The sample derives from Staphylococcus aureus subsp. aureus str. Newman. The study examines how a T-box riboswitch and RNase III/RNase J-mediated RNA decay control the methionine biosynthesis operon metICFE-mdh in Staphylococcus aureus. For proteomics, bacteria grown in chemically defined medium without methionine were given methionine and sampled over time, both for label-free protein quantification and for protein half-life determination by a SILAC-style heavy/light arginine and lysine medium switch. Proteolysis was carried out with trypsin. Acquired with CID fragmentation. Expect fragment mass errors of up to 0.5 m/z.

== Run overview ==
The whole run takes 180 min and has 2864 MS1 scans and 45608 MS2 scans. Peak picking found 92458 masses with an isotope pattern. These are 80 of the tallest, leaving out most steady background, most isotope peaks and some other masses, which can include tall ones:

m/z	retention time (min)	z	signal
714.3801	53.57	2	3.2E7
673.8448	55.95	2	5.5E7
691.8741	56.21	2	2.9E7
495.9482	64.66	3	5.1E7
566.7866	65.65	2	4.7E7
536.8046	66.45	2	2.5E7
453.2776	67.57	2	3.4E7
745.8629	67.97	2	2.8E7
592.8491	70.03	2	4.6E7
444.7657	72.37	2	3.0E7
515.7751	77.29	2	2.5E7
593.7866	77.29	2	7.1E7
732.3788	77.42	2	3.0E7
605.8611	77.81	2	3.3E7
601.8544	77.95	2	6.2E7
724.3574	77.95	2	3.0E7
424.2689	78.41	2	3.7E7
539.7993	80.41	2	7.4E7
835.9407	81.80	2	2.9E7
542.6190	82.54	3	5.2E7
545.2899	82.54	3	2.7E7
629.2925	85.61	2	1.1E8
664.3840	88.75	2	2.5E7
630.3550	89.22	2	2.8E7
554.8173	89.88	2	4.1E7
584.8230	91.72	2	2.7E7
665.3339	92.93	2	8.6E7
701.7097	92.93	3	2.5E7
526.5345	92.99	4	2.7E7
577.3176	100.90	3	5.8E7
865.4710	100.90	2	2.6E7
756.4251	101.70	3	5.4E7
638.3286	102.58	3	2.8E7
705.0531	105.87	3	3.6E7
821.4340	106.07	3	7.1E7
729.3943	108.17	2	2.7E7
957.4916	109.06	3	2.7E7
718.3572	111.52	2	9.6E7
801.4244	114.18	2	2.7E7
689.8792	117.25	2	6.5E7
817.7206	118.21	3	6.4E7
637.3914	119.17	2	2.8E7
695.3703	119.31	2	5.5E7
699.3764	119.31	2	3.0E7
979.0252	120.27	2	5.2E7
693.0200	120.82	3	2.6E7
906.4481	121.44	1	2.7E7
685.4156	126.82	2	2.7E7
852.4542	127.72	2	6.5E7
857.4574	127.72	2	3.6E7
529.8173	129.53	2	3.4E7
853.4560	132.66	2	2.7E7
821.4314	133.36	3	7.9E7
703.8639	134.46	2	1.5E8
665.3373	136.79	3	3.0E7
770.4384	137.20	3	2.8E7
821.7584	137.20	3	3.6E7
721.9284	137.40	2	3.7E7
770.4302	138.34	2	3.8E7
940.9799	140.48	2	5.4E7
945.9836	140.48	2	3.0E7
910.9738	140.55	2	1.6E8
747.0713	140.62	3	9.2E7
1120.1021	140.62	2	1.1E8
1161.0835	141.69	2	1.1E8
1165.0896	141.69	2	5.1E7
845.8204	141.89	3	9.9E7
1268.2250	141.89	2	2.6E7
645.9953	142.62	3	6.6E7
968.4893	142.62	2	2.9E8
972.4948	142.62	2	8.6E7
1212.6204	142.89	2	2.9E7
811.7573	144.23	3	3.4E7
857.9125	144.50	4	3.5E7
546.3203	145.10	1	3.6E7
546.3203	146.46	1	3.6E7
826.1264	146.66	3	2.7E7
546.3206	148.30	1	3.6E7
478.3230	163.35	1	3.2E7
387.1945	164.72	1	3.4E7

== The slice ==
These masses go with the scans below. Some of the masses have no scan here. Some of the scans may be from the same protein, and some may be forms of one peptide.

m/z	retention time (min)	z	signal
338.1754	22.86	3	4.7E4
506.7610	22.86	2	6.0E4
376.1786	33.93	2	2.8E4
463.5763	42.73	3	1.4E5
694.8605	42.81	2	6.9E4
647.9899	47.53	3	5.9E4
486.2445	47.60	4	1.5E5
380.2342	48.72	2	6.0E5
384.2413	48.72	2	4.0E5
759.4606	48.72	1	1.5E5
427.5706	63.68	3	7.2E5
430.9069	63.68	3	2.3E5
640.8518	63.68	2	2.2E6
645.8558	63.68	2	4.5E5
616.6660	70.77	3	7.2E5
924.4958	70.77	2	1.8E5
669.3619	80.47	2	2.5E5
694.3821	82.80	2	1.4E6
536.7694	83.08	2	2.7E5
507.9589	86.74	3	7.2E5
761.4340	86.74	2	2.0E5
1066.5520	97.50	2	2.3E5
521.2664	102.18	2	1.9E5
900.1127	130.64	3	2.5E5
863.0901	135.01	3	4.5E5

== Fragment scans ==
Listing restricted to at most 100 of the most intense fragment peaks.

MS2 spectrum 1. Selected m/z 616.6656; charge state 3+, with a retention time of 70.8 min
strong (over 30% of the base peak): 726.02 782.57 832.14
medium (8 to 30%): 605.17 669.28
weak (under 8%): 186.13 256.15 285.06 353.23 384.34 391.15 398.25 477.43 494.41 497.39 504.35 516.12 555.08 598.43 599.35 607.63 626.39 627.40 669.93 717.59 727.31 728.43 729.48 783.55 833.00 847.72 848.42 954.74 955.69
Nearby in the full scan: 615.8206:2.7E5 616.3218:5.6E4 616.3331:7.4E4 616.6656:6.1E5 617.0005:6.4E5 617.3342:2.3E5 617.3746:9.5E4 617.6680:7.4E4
Peptide: GQVLINNEK[Label:13C(6)15N(2)]DLQEGFK[Label:13C(6)15N(2)]
Confidence: 90%
Protein: N5-carboxyaminoimidazole ribonucleotide synthase (purK, Q99V32)
Peak identities: y14 2+ at 832.14, y13 2+ at 782.57, y12 2+ at 726.02, y11 2+ at 669.28, y5-H2O at 598.43, b2 at 186.13, b4 at 398.25

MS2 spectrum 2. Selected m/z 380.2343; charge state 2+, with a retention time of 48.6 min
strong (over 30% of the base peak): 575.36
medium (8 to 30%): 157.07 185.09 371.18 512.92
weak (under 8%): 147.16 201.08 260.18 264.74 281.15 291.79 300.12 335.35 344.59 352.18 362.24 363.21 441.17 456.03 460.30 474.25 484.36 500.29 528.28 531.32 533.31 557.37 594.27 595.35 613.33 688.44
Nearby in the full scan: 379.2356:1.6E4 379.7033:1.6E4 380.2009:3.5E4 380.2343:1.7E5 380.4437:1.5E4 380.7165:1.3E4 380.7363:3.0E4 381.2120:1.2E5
Peptide: ALDTVIK
Confidence: 99%
Protein: Protein RecA (recA, A6QGI4)
Peak identities: y5 at 575.36, a2 at 157.07, b2 at 185.09, precursor-H2O 2+ at 371.18, y4 at 460.30, y6 at 688.44, b6 at 613.33, b3 at 300.12, y5-H2O at 557.37, y2 at 260.18, b5 at 500.29

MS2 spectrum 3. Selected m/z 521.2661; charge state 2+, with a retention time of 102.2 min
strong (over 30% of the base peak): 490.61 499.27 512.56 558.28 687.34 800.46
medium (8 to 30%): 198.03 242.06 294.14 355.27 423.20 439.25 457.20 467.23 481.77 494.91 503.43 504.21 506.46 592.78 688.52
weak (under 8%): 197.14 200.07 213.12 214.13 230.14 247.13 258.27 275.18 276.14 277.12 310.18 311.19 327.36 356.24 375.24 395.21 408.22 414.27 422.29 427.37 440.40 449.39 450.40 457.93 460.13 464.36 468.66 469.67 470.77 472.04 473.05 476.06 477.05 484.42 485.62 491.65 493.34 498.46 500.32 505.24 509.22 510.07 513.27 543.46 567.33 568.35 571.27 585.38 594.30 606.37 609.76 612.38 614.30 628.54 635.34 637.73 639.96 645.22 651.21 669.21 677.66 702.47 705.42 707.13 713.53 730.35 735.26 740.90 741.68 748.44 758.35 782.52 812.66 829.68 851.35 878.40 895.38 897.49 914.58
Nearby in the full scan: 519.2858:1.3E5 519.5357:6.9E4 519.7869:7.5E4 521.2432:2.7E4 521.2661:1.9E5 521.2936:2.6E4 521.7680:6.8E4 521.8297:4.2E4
Peptide: [Delta:H(2)C(2)]-TNLETYFK
Confidence: 85%
Protein: Thioredoxin (ACR79_12645, W8UWE2)
Peak identities: y6 at 800.46, y5 at 687.34, precursor-H2O 2+ at 512.56, y4 at 558.28, b2 at 242.06, y2 at 294.14, b4-NH3 at 467.23, y3 at 457.20, y5 isotope at 688.52, b3 at 355.27, y3-H2O at 439.25, b6-H2O at 730.35, y2-H2O at 276.14, b7-NH3 at 878.40, a2 at 214.13, b5-H2O at 567.33, b6 at 748.44, b7 at 895.38, b3 isotope at 356.24

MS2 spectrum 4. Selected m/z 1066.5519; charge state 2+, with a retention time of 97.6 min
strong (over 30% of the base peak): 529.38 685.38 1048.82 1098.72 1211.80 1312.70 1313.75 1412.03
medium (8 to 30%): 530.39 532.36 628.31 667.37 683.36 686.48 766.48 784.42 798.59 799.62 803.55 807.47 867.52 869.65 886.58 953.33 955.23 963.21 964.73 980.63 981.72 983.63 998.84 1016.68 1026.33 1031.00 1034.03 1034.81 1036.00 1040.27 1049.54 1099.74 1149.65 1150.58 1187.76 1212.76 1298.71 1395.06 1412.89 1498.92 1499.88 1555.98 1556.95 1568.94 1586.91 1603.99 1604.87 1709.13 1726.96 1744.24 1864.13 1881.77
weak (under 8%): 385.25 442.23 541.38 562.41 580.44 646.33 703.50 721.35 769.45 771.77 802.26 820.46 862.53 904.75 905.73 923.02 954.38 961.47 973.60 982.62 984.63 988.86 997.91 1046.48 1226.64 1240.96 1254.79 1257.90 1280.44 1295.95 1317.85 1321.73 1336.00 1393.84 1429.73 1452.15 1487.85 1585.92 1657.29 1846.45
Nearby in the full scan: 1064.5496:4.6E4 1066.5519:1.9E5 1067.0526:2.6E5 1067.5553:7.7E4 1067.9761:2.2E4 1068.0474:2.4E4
Peptide: VSTTSTGSVTLDNALGVGGYPK[Label:13C(6)15N(2)]
Confidence: 99%
Protein: Protein RecA (recA, A6QGI4)
Peak identities: y13 at 1312.70, y13 isotope at 1313.75, y11 at 1098.72, y7 at 685.38, y5 at 529.38, y12 at 1211.80, y14 at 1412.03, y11 isotope at 1099.74, y16 at 1555.98, y10 at 983.63, y12 isotope at 1212.76, b11 at 1034.81, y14 isotope at 1412.89, b11 isotope at 1036.00, y8 at 798.59, b17-NH3 at 1586.91, y15 at 1498.92, y20-H2O 2+ at 964.73, y5 isotope at 530.39, y9 at 869.65, y7 isotope at 686.48, y8 isotope at 799.62, b17 at 1603.99, b11-H2O at 1016.68, y15 isotope at 1499.88, b12 at 1149.65, y16 isotope at 1556.95, b9-NH3 at 803.55, y18-NH3 at 1726.96, b12 isotope at 1150.58, b17 isotope at 1604.87, b14-NH3 at 1317.85, y19 2+ at 923.02, y20 2+ at 973.60, b8 at 721.35, b9 at 820.46, y10 isotope at 984.63, b16-NH3 at 1487.85, b15-H2O at 1429.73, b8-H2O at 703.50, y14-H2O at 1393.84, b17-H2O at 1585.92

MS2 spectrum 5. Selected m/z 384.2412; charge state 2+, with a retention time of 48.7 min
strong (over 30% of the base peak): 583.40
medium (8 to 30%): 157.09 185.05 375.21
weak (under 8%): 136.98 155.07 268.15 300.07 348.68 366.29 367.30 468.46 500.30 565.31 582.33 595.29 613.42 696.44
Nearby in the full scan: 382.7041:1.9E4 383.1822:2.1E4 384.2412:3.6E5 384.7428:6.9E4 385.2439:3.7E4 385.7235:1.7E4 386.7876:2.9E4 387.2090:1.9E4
Relative to scan 2, this peptide measures about 8.01 Da heavier. The peaks in common include that scan's b2, b3, b5 and b6. Moved by the same mass: that scan's y2 to 268.15, y4 to 468.46, y5 to 583.40, y6 to 696.44.
Peptide: ALDTVIK[Label:13C(6)15N(2)]
Confidence: 99%
Protein: Protein RecA (recA, A6QGI4)
Peak identities: y5 at 583.40, a2 at 157.09, b2 at 185.05, precursor-H2O 2+ at 375.21, y4 at 468.46, y6 at 696.44, b6 at 613.42, b3 at 300.07, y5-H2O at 565.31, y6 2+ at 348.68, b5 at 500.30, y1 at 155.07, y2 at 268.15

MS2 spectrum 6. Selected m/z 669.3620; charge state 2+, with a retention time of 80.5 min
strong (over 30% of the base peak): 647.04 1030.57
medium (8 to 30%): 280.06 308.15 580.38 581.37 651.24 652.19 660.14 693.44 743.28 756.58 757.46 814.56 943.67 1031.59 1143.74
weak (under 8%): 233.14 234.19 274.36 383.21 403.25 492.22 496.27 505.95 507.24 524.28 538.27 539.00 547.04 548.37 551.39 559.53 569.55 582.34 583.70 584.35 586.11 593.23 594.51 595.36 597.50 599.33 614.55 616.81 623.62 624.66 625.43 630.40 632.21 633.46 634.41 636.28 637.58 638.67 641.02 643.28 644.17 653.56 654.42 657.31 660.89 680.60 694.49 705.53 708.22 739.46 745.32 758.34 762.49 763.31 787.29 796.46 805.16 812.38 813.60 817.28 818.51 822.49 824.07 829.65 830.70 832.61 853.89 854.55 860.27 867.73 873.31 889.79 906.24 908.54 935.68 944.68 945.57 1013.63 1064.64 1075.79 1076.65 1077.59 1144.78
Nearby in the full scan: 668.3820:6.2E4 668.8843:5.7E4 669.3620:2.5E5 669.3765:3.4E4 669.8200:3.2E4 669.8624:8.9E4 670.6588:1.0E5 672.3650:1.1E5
Peptide: [Carbamidomethyl]-HISEALNLEVR
Confidence: 55%
Close rivals: H[Carbamidomethyl]ISEALNLEVR (confidence 35%)
Protein: Thioredoxin (ACR79_12645, W8UWE2)
Peak identities, assuming the first: y9 at 1030.57, precursor-H2O 2+ at 660.14, y9 isotope at 1031.59, a2 at 280.06, y10 at 1143.74, b2 at 308.15, y7 at 814.56, y6 at 743.28, y8 at 943.67, y5 at 630.40, b9 at 1064.64, y8 isotope at 944.68, b5 at 595.36, y10 isotope at 1144.78, b8 at 935.68, y2 at 274.36, b4 at 524.28, y3 at 403.25, b7 at 822.49, a4 at 496.27, y9-NH3 at 1013.63

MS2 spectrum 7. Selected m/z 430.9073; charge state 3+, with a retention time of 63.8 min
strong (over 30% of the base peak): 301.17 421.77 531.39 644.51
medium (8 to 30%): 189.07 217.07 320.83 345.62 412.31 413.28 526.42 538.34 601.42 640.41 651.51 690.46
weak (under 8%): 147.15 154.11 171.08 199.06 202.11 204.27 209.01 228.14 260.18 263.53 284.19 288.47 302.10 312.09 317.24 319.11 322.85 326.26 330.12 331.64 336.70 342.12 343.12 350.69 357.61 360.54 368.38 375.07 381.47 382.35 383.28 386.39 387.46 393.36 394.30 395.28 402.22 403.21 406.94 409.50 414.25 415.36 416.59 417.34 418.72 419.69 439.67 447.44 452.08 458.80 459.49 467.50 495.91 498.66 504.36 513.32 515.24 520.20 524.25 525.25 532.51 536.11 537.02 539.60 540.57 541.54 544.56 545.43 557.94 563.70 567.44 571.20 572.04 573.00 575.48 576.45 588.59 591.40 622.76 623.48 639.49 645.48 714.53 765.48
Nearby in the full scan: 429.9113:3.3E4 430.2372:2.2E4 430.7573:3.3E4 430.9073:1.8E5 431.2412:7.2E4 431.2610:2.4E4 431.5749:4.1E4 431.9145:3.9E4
Peptide: HISEALNLEVR[Label:13C(6)15N(4)]
Confidence: 90%
Protein: Thioredoxin (ACR79_12645, W8UWE2)
Peak identities: b5 at 538.34, y5 2+ at 320.83, y5 at 640.41, y4 at 526.42, b6 at 651.51, b7 at 765.48

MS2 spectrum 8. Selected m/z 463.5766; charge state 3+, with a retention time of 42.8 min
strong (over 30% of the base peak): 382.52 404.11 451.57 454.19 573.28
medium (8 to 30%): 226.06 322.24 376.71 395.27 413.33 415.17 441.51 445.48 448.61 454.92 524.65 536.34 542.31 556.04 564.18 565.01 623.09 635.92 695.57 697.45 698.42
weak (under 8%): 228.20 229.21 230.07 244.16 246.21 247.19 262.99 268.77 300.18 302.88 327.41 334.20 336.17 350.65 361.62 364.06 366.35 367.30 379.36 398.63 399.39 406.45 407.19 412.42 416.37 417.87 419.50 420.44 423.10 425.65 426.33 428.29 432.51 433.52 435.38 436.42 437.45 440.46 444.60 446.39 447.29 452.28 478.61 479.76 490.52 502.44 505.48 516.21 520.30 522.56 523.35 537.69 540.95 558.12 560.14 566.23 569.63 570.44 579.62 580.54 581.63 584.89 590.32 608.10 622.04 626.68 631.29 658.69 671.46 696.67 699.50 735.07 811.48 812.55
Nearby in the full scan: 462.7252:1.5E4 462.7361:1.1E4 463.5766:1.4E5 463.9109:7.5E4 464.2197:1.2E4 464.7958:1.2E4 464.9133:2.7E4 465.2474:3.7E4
Peptide: ENPQIK[Label:13C(6)15N(2)]EEIDR[Label:13C(6)15N(4)]
Confidence: 98%
Protein: Protein RecA (recA, A6QGI4)
Peak identities: y9 3+ at 382.52, y6 2+ at 404.11, y9 2+ at 573.28, b9-H2O 2+ at 536.34, y3 at 413.33, y8 2+ at 524.65, y4 at 542.31, b2-H2O at 226.06, y3-H2O or y6-H2O 2+ at 395.27, y2 at 300.18, b2 at 244.16

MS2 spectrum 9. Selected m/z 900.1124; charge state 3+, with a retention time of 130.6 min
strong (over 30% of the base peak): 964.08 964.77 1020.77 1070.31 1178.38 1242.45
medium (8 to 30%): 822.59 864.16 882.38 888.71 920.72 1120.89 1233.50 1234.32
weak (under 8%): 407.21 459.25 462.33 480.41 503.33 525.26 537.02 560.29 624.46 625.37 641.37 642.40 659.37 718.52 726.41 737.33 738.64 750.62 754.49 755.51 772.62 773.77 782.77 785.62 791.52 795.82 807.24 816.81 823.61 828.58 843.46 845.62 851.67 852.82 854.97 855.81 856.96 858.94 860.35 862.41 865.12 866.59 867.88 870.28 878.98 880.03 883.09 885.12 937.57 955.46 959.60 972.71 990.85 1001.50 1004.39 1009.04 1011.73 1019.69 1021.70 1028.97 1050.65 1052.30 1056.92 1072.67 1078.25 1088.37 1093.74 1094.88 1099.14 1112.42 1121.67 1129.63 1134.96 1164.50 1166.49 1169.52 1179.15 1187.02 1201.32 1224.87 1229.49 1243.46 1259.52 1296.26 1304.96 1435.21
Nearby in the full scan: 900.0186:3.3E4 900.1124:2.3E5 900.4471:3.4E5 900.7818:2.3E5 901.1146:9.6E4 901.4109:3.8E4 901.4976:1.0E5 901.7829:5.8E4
Peptide: TNQDTVLSIYQSFELPEDDSRIK
Confidence: 99%
Protein: Thioredoxin (ACR79_12645, W8UWE2)
Peak identities: y17 2+ at 1020.77, y20 2+ at 1178.38, y21 2+ at 1242.45, y16 2+ at 964.08, y18 2+ at 1070.31, y19 2+ at 1120.89, y14 2+ at 864.16, y21-H2O 3+ at 822.59, y15 2+ at 920.72, y21-H2O 2+ or y21-NH3 2+ at 1233.50, y8 at 959.60, y12 2+ at 718.52, b6-H2O at 641.37, b6 at 659.37, b4 at 459.25, y9 at 1072.67

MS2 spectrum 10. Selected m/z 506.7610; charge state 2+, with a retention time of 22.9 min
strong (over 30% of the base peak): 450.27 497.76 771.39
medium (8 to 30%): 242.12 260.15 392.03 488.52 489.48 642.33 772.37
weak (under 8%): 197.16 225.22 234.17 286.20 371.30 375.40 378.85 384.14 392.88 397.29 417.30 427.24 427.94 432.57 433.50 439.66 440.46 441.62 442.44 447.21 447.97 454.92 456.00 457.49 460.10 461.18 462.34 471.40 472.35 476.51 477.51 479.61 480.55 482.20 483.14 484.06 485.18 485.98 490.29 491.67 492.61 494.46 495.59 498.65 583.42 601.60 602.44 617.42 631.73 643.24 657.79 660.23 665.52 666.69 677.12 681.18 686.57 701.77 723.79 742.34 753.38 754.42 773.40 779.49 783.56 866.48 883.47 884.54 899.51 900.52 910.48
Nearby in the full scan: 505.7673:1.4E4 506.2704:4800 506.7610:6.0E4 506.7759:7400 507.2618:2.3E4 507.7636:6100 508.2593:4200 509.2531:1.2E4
Peptide: IKEMNYSK
Confidence: 99%
Protein: Thioredoxin (ACR79_12645, W8UWE2)
Peak identities: y6 at 771.39, y7 2+ at 450.27, precursor-H2O 2+ at 497.76, y5 at 642.33, y6 isotope at 772.37, b2 at 242.12, y6-H2O at 753.38, y7 at 899.51, b3 at 371.30, b7 at 866.48, y5 isotope at 643.24, b6 at 779.49, y3 at 397.29, y7 isotope at 900.52

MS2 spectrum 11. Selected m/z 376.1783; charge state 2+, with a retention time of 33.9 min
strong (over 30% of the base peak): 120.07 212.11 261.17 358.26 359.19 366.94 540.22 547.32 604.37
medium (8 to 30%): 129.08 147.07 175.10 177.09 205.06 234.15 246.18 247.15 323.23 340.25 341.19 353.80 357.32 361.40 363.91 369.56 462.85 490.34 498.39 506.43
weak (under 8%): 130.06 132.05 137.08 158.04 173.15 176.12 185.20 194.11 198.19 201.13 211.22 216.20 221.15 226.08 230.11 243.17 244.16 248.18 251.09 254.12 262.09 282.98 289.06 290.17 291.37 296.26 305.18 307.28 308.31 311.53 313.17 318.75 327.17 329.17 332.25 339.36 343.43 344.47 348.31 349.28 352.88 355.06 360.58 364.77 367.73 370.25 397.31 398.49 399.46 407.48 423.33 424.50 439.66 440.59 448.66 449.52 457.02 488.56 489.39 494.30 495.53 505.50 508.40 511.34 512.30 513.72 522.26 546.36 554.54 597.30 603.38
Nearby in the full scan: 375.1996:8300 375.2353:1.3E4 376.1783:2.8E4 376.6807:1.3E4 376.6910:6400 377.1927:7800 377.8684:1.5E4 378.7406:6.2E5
Peptide: FGGYDGK[Label:13C(6)15N(2)]
Confidence: 99%
Protein: N5-carboxyaminoimidazole ribonucleotide synthase (purK, Q99V32)
Peak identities: y6 at 604.37, y5 at 547.32, b5 at 540.22, precursor-H2O 2+ at 366.94, y2 at 212.11, b2 at 205.06, a3 at 234.15, a2 at 177.09, y4 at 490.34, b3-H2O at 244.16, y3 at 327.17, b6 at 597.30

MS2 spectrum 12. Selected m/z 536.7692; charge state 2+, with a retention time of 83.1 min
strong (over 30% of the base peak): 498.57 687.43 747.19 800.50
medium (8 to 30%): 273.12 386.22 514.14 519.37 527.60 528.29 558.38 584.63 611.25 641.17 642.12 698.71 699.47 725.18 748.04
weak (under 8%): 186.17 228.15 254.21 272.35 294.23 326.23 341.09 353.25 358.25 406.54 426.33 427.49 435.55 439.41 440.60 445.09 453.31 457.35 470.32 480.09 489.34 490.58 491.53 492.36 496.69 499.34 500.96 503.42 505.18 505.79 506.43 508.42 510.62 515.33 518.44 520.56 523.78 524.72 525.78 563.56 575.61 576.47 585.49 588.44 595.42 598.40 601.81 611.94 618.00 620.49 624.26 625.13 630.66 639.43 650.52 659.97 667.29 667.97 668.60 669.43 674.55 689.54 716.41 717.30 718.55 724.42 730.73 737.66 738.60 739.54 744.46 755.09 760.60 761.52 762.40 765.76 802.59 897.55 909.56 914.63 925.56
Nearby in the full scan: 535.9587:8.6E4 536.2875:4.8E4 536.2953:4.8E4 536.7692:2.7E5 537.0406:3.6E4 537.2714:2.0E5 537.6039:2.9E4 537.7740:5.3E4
Compared with scan 3, the neutral mass is about 31.01 Da heavier. Recurring here: that scan's y2, y3, y4, y5 and y6. Shifted by that mass: scan 3's b2 to 273.12, b3 to 386.22.
Peptide: [Carbamidomethyl]-TNLETYFK
Confidence: 85%
Protein: Thioredoxin (ACR79_12645, W8UWE2)
Peak identities: y6 at 800.50, y5 at 687.43, b2 at 273.12, precursor-H2O 2+ at 527.60, y4 at 558.38, b3 at 386.22, y2 at 294.23, y3 at 457.35, b4 at 515.33, y7-NH3 at 897.55, y5-H2O at 669.43, a3 at 358.25

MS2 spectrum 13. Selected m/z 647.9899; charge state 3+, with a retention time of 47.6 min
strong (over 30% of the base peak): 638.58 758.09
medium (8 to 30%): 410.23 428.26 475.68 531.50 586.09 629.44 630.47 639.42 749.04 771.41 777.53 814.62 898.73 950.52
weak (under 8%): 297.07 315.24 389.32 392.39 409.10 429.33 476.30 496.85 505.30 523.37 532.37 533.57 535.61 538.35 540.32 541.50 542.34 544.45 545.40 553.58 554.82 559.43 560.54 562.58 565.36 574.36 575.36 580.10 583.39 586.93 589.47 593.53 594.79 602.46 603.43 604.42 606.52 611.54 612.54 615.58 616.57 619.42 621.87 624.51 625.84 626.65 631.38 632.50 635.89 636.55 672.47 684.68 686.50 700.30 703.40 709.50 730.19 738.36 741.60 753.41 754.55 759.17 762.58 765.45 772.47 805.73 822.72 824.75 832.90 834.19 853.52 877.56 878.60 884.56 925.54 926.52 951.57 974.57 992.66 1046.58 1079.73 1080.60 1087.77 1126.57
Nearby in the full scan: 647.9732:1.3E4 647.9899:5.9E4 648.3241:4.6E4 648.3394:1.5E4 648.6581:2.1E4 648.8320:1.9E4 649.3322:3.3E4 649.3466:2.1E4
Peptide: ADKLPSKDHPDYADLEK
Confidence: 99%
Protein: Thioredoxin (ACR79_12645, W8UWE2)
Peak identities: y13 2+ at 758.09, y15 3+ at 586.09, y14 2+ at 814.62, b4 or b8 2+ at 428.26, b14 2+ at 777.53, y13-H2O 2+ at 749.04, b16 2+ at 898.73, y8 2+ at 475.68, y8 at 950.52, b4-H2O at 410.23, y6 at 738.36, b9 at 992.66, b3 at 315.24, y3 at 389.32, y8 isotope at 951.57

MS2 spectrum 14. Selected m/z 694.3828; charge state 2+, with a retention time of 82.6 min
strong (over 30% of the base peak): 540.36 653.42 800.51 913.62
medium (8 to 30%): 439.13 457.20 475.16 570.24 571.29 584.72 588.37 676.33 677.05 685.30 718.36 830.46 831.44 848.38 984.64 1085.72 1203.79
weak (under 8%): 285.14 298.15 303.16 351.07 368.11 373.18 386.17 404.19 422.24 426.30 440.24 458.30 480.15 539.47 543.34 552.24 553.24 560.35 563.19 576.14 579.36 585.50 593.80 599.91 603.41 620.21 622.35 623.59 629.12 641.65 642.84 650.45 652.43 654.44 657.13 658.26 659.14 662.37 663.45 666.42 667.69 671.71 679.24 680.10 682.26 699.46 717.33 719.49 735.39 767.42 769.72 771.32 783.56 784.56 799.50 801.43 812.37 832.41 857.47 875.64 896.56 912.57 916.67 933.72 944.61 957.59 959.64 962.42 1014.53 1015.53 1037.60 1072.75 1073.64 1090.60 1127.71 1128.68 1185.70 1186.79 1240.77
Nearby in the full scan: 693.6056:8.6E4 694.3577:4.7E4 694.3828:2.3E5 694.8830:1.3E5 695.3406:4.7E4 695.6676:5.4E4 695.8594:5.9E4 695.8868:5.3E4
Peptide: SNTTAIFINQIR[Label:13C(6)15N(4)]
Confidence: 80%
Close rivals: SNTTALFINQIR[Label:13C(6)15N(4)] (confidence 15%)
Protein: Protein RecA (recA, A6QGI4)
Peak identities, assuming the first: y6 at 800.51, y7 at 913.62, y4 at 540.36, y5 at 653.42, precursor-H2O 2+ at 685.30, b6-H2O at 570.24, y8 at 984.64, b6 at 588.37, b11 at 1203.79, b8 at 848.38, b5-H2O at 457.20, y9 at 1085.72, b8-H2O at 830.46, b7-NH3 at 718.36, b5 at 475.16, b7-H2O at 717.33, b10 at 1090.60, y3 at 426.30, b7 at 735.39, y2 at 298.15, b4-H2O at 386.17, y5 isotope at 654.44, b11-H2O at 1185.70, b3-H2O at 285.14, y6-NH3 at 783.56, b10-NH3 at 1073.64, b3 at 303.16, b4 at 404.19, y9 2+ at 543.34, y6 isotope at 801.43, b7-NH3 isotope at 719.49

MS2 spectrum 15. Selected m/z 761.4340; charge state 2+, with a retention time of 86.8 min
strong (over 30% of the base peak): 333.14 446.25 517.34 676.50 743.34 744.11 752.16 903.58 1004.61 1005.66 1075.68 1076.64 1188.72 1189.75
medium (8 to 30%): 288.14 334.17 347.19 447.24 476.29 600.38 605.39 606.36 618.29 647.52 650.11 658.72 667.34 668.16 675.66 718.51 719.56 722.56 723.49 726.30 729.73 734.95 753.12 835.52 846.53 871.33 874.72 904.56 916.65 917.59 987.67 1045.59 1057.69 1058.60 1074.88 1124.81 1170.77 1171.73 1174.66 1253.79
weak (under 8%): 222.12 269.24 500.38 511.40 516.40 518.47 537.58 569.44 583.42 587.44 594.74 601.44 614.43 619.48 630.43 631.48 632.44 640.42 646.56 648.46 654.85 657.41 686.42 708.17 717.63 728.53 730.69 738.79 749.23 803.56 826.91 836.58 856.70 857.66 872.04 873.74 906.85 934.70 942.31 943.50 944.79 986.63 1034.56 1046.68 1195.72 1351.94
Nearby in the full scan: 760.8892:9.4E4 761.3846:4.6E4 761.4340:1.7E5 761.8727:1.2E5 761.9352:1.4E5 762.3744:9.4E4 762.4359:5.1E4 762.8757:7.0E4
Peptide: AVYNSILNK[Label:13C(6)15N(2)]LENK[Label:13C(6)15N(2)]
Confidence: 99%
Protein: Thioredoxin (ACR79_12645, W8UWE2)
Peak identities: y10 at 1188.72, precursor-H2O 2+ at 752.16, y10 isotope at 1189.75, y11 2+ at 676.50, b5-H2O at 517.34, y7 at 874.72, y9 at 1074.88, y10-H2O at 1170.77, y8 at 987.67, b11 at 1253.79, y9-NH3 at 1057.69, y10-H2O isotope at 1171.73, y12 2+ at 726.30, y5 at 647.52, y9-NH3 isotope at 1058.60, b10 at 1124.81, y11 at 1351.94, y4 at 511.40, y2 at 269.24, y7-H2O at 856.70

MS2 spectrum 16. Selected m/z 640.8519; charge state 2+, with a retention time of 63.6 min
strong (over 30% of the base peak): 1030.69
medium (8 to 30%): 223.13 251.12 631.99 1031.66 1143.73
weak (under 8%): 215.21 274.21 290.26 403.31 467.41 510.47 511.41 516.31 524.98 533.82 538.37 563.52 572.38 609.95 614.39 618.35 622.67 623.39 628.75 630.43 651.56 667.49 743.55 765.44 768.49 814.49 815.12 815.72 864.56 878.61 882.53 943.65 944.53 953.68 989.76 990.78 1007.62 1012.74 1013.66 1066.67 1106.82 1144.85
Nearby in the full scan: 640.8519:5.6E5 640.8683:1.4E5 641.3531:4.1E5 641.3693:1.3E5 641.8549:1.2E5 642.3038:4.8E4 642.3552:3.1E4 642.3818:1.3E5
Against scan 7, the neutral mass is about 10.01 Da lighter. Shared peaks include scan 7's b5 and b7. Shifted by that mass: scan 7's y4 to 516.31, y5 to 630.43.
Peptide: HISEALNLEVR
Confidence: 99%
Protein: Thioredoxin (ACR79_12645, W8UWE2)
Peak identities: y9 at 1030.69, precursor-H2O 2+ at 631.99, b2 at 251.12, y9 isotope at 1031.66, a2 at 223.13, y10 at 1143.73, y6 at 743.55, b9 at 1007.62, y8 at 943.65, y7 at 814.49, y5 at 630.43, y2 at 274.21, b5 at 538.37, a6 at 623.39, b8 at 878.61, y9-H2O at 1012.74, y4 at 516.31, y3 at 403.31, b7 at 765.44, y8 isotope at 944.53, y10 isotope at 1144.85

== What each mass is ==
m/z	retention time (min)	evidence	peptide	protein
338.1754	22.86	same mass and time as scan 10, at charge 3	IKEMNYSK	Thioredoxin (W8UWE2)
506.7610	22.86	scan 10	IKEMNYSK	Thioredoxin (W8UWE2)
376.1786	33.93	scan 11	FGGYDGK[Label:13C(6)15N(2)]	purK
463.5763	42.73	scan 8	ENPQIK[Label:13C(6)15N(2)]EEIDR[Label:13C(6)15N(4)]	recA
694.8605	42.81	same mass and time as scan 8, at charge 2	ENPQIK[Label:13C(6)15N(2)]EEIDR[Label:13C(6)15N(4)]	recA
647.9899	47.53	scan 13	ADKLPSKDHPDYADLEK	Thioredoxin (W8UWE2)
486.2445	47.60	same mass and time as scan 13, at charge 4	ADKLPSKDHPDYADLEK	Thioredoxin (W8UWE2)
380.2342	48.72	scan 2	ALDTVIK	recA
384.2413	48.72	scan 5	ALDTVIK[Label:13C(6)15N(2)]	recA
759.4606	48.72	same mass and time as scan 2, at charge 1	ALDTVIK	recA
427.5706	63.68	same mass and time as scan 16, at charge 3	HISEALNLEVR	Thioredoxin (W8UWE2)
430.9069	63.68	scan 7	HISEALNLEVR[Label:13C(6)15N(4)]	Thioredoxin (W8UWE2)
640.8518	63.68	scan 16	HISEALNLEVR	Thioredoxin (W8UWE2)
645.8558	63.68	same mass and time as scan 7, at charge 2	HISEALNLEVR[Label:13C(6)15N(4)]	Thioredoxin (W8UWE2)
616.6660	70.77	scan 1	GQVLINNEK[Label:13C(6)15N(2)]DLQEGFK[Label:13C(6)15N(2)]	purK
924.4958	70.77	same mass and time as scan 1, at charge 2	GQVLINNEK[Label:13C(6)15N(2)]DLQEGFK[Label:13C(6)15N(2)]	purK
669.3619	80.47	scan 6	[Carbamidomethyl]-HISEALNLEVR (site uncertain)	Thioredoxin (W8UWE2)
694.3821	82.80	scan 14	SNTTAIFINQIR[Label:13C(6)15N(4)] (I or L uncertain)	recA
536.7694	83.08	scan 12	[Carbamidomethyl]-TNLETYFK	Thioredoxin (W8UWE2)
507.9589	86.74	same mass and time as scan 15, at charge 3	AVYNSILNK[Label:13C(6)15N(2)]LENK[Label:13C(6)15N(2)]	Thioredoxin (W8UWE2)
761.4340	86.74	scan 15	AVYNSILNK[Label:13C(6)15N(2)]LENK[Label:13C(6)15N(2)]	Thioredoxin (W8UWE2)
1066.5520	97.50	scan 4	VSTTSTGSVTLDNALGVGGYPK[Label:13C(6)15N(2)]	recA
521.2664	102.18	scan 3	[Delta:H(2)C(2)]-TNLETYFK	Thioredoxin (W8UWE2)
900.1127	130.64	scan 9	TNQDTVLSIYQSFELPEDDSRIK	Thioredoxin (W8UWE2)
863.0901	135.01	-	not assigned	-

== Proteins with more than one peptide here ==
- Scans 1 and 11: 2 peptides of N5-carboxyaminoimidazole ribonucleotide synthase (purK, Q99V32). These scans cover residues 151-173 of its 374 residues.
- Scans 2, 4, 5, 8 and 14: 4 peptides of Protein RecA (recA, A6QGI4). These scans cover residues 8-14, 36-57, 184-195 and 310-320 of its 347 residues.
- Scans 3, 6, 7, 9, 10, 12, 13, 15 and 16: 6 peptides of Thioredoxin (ACR79_12645, W8UWE2). These scans cover residues 2-9, 23-45, 47-54, 75-85, 140-156 and 175-187 of its 187 residues.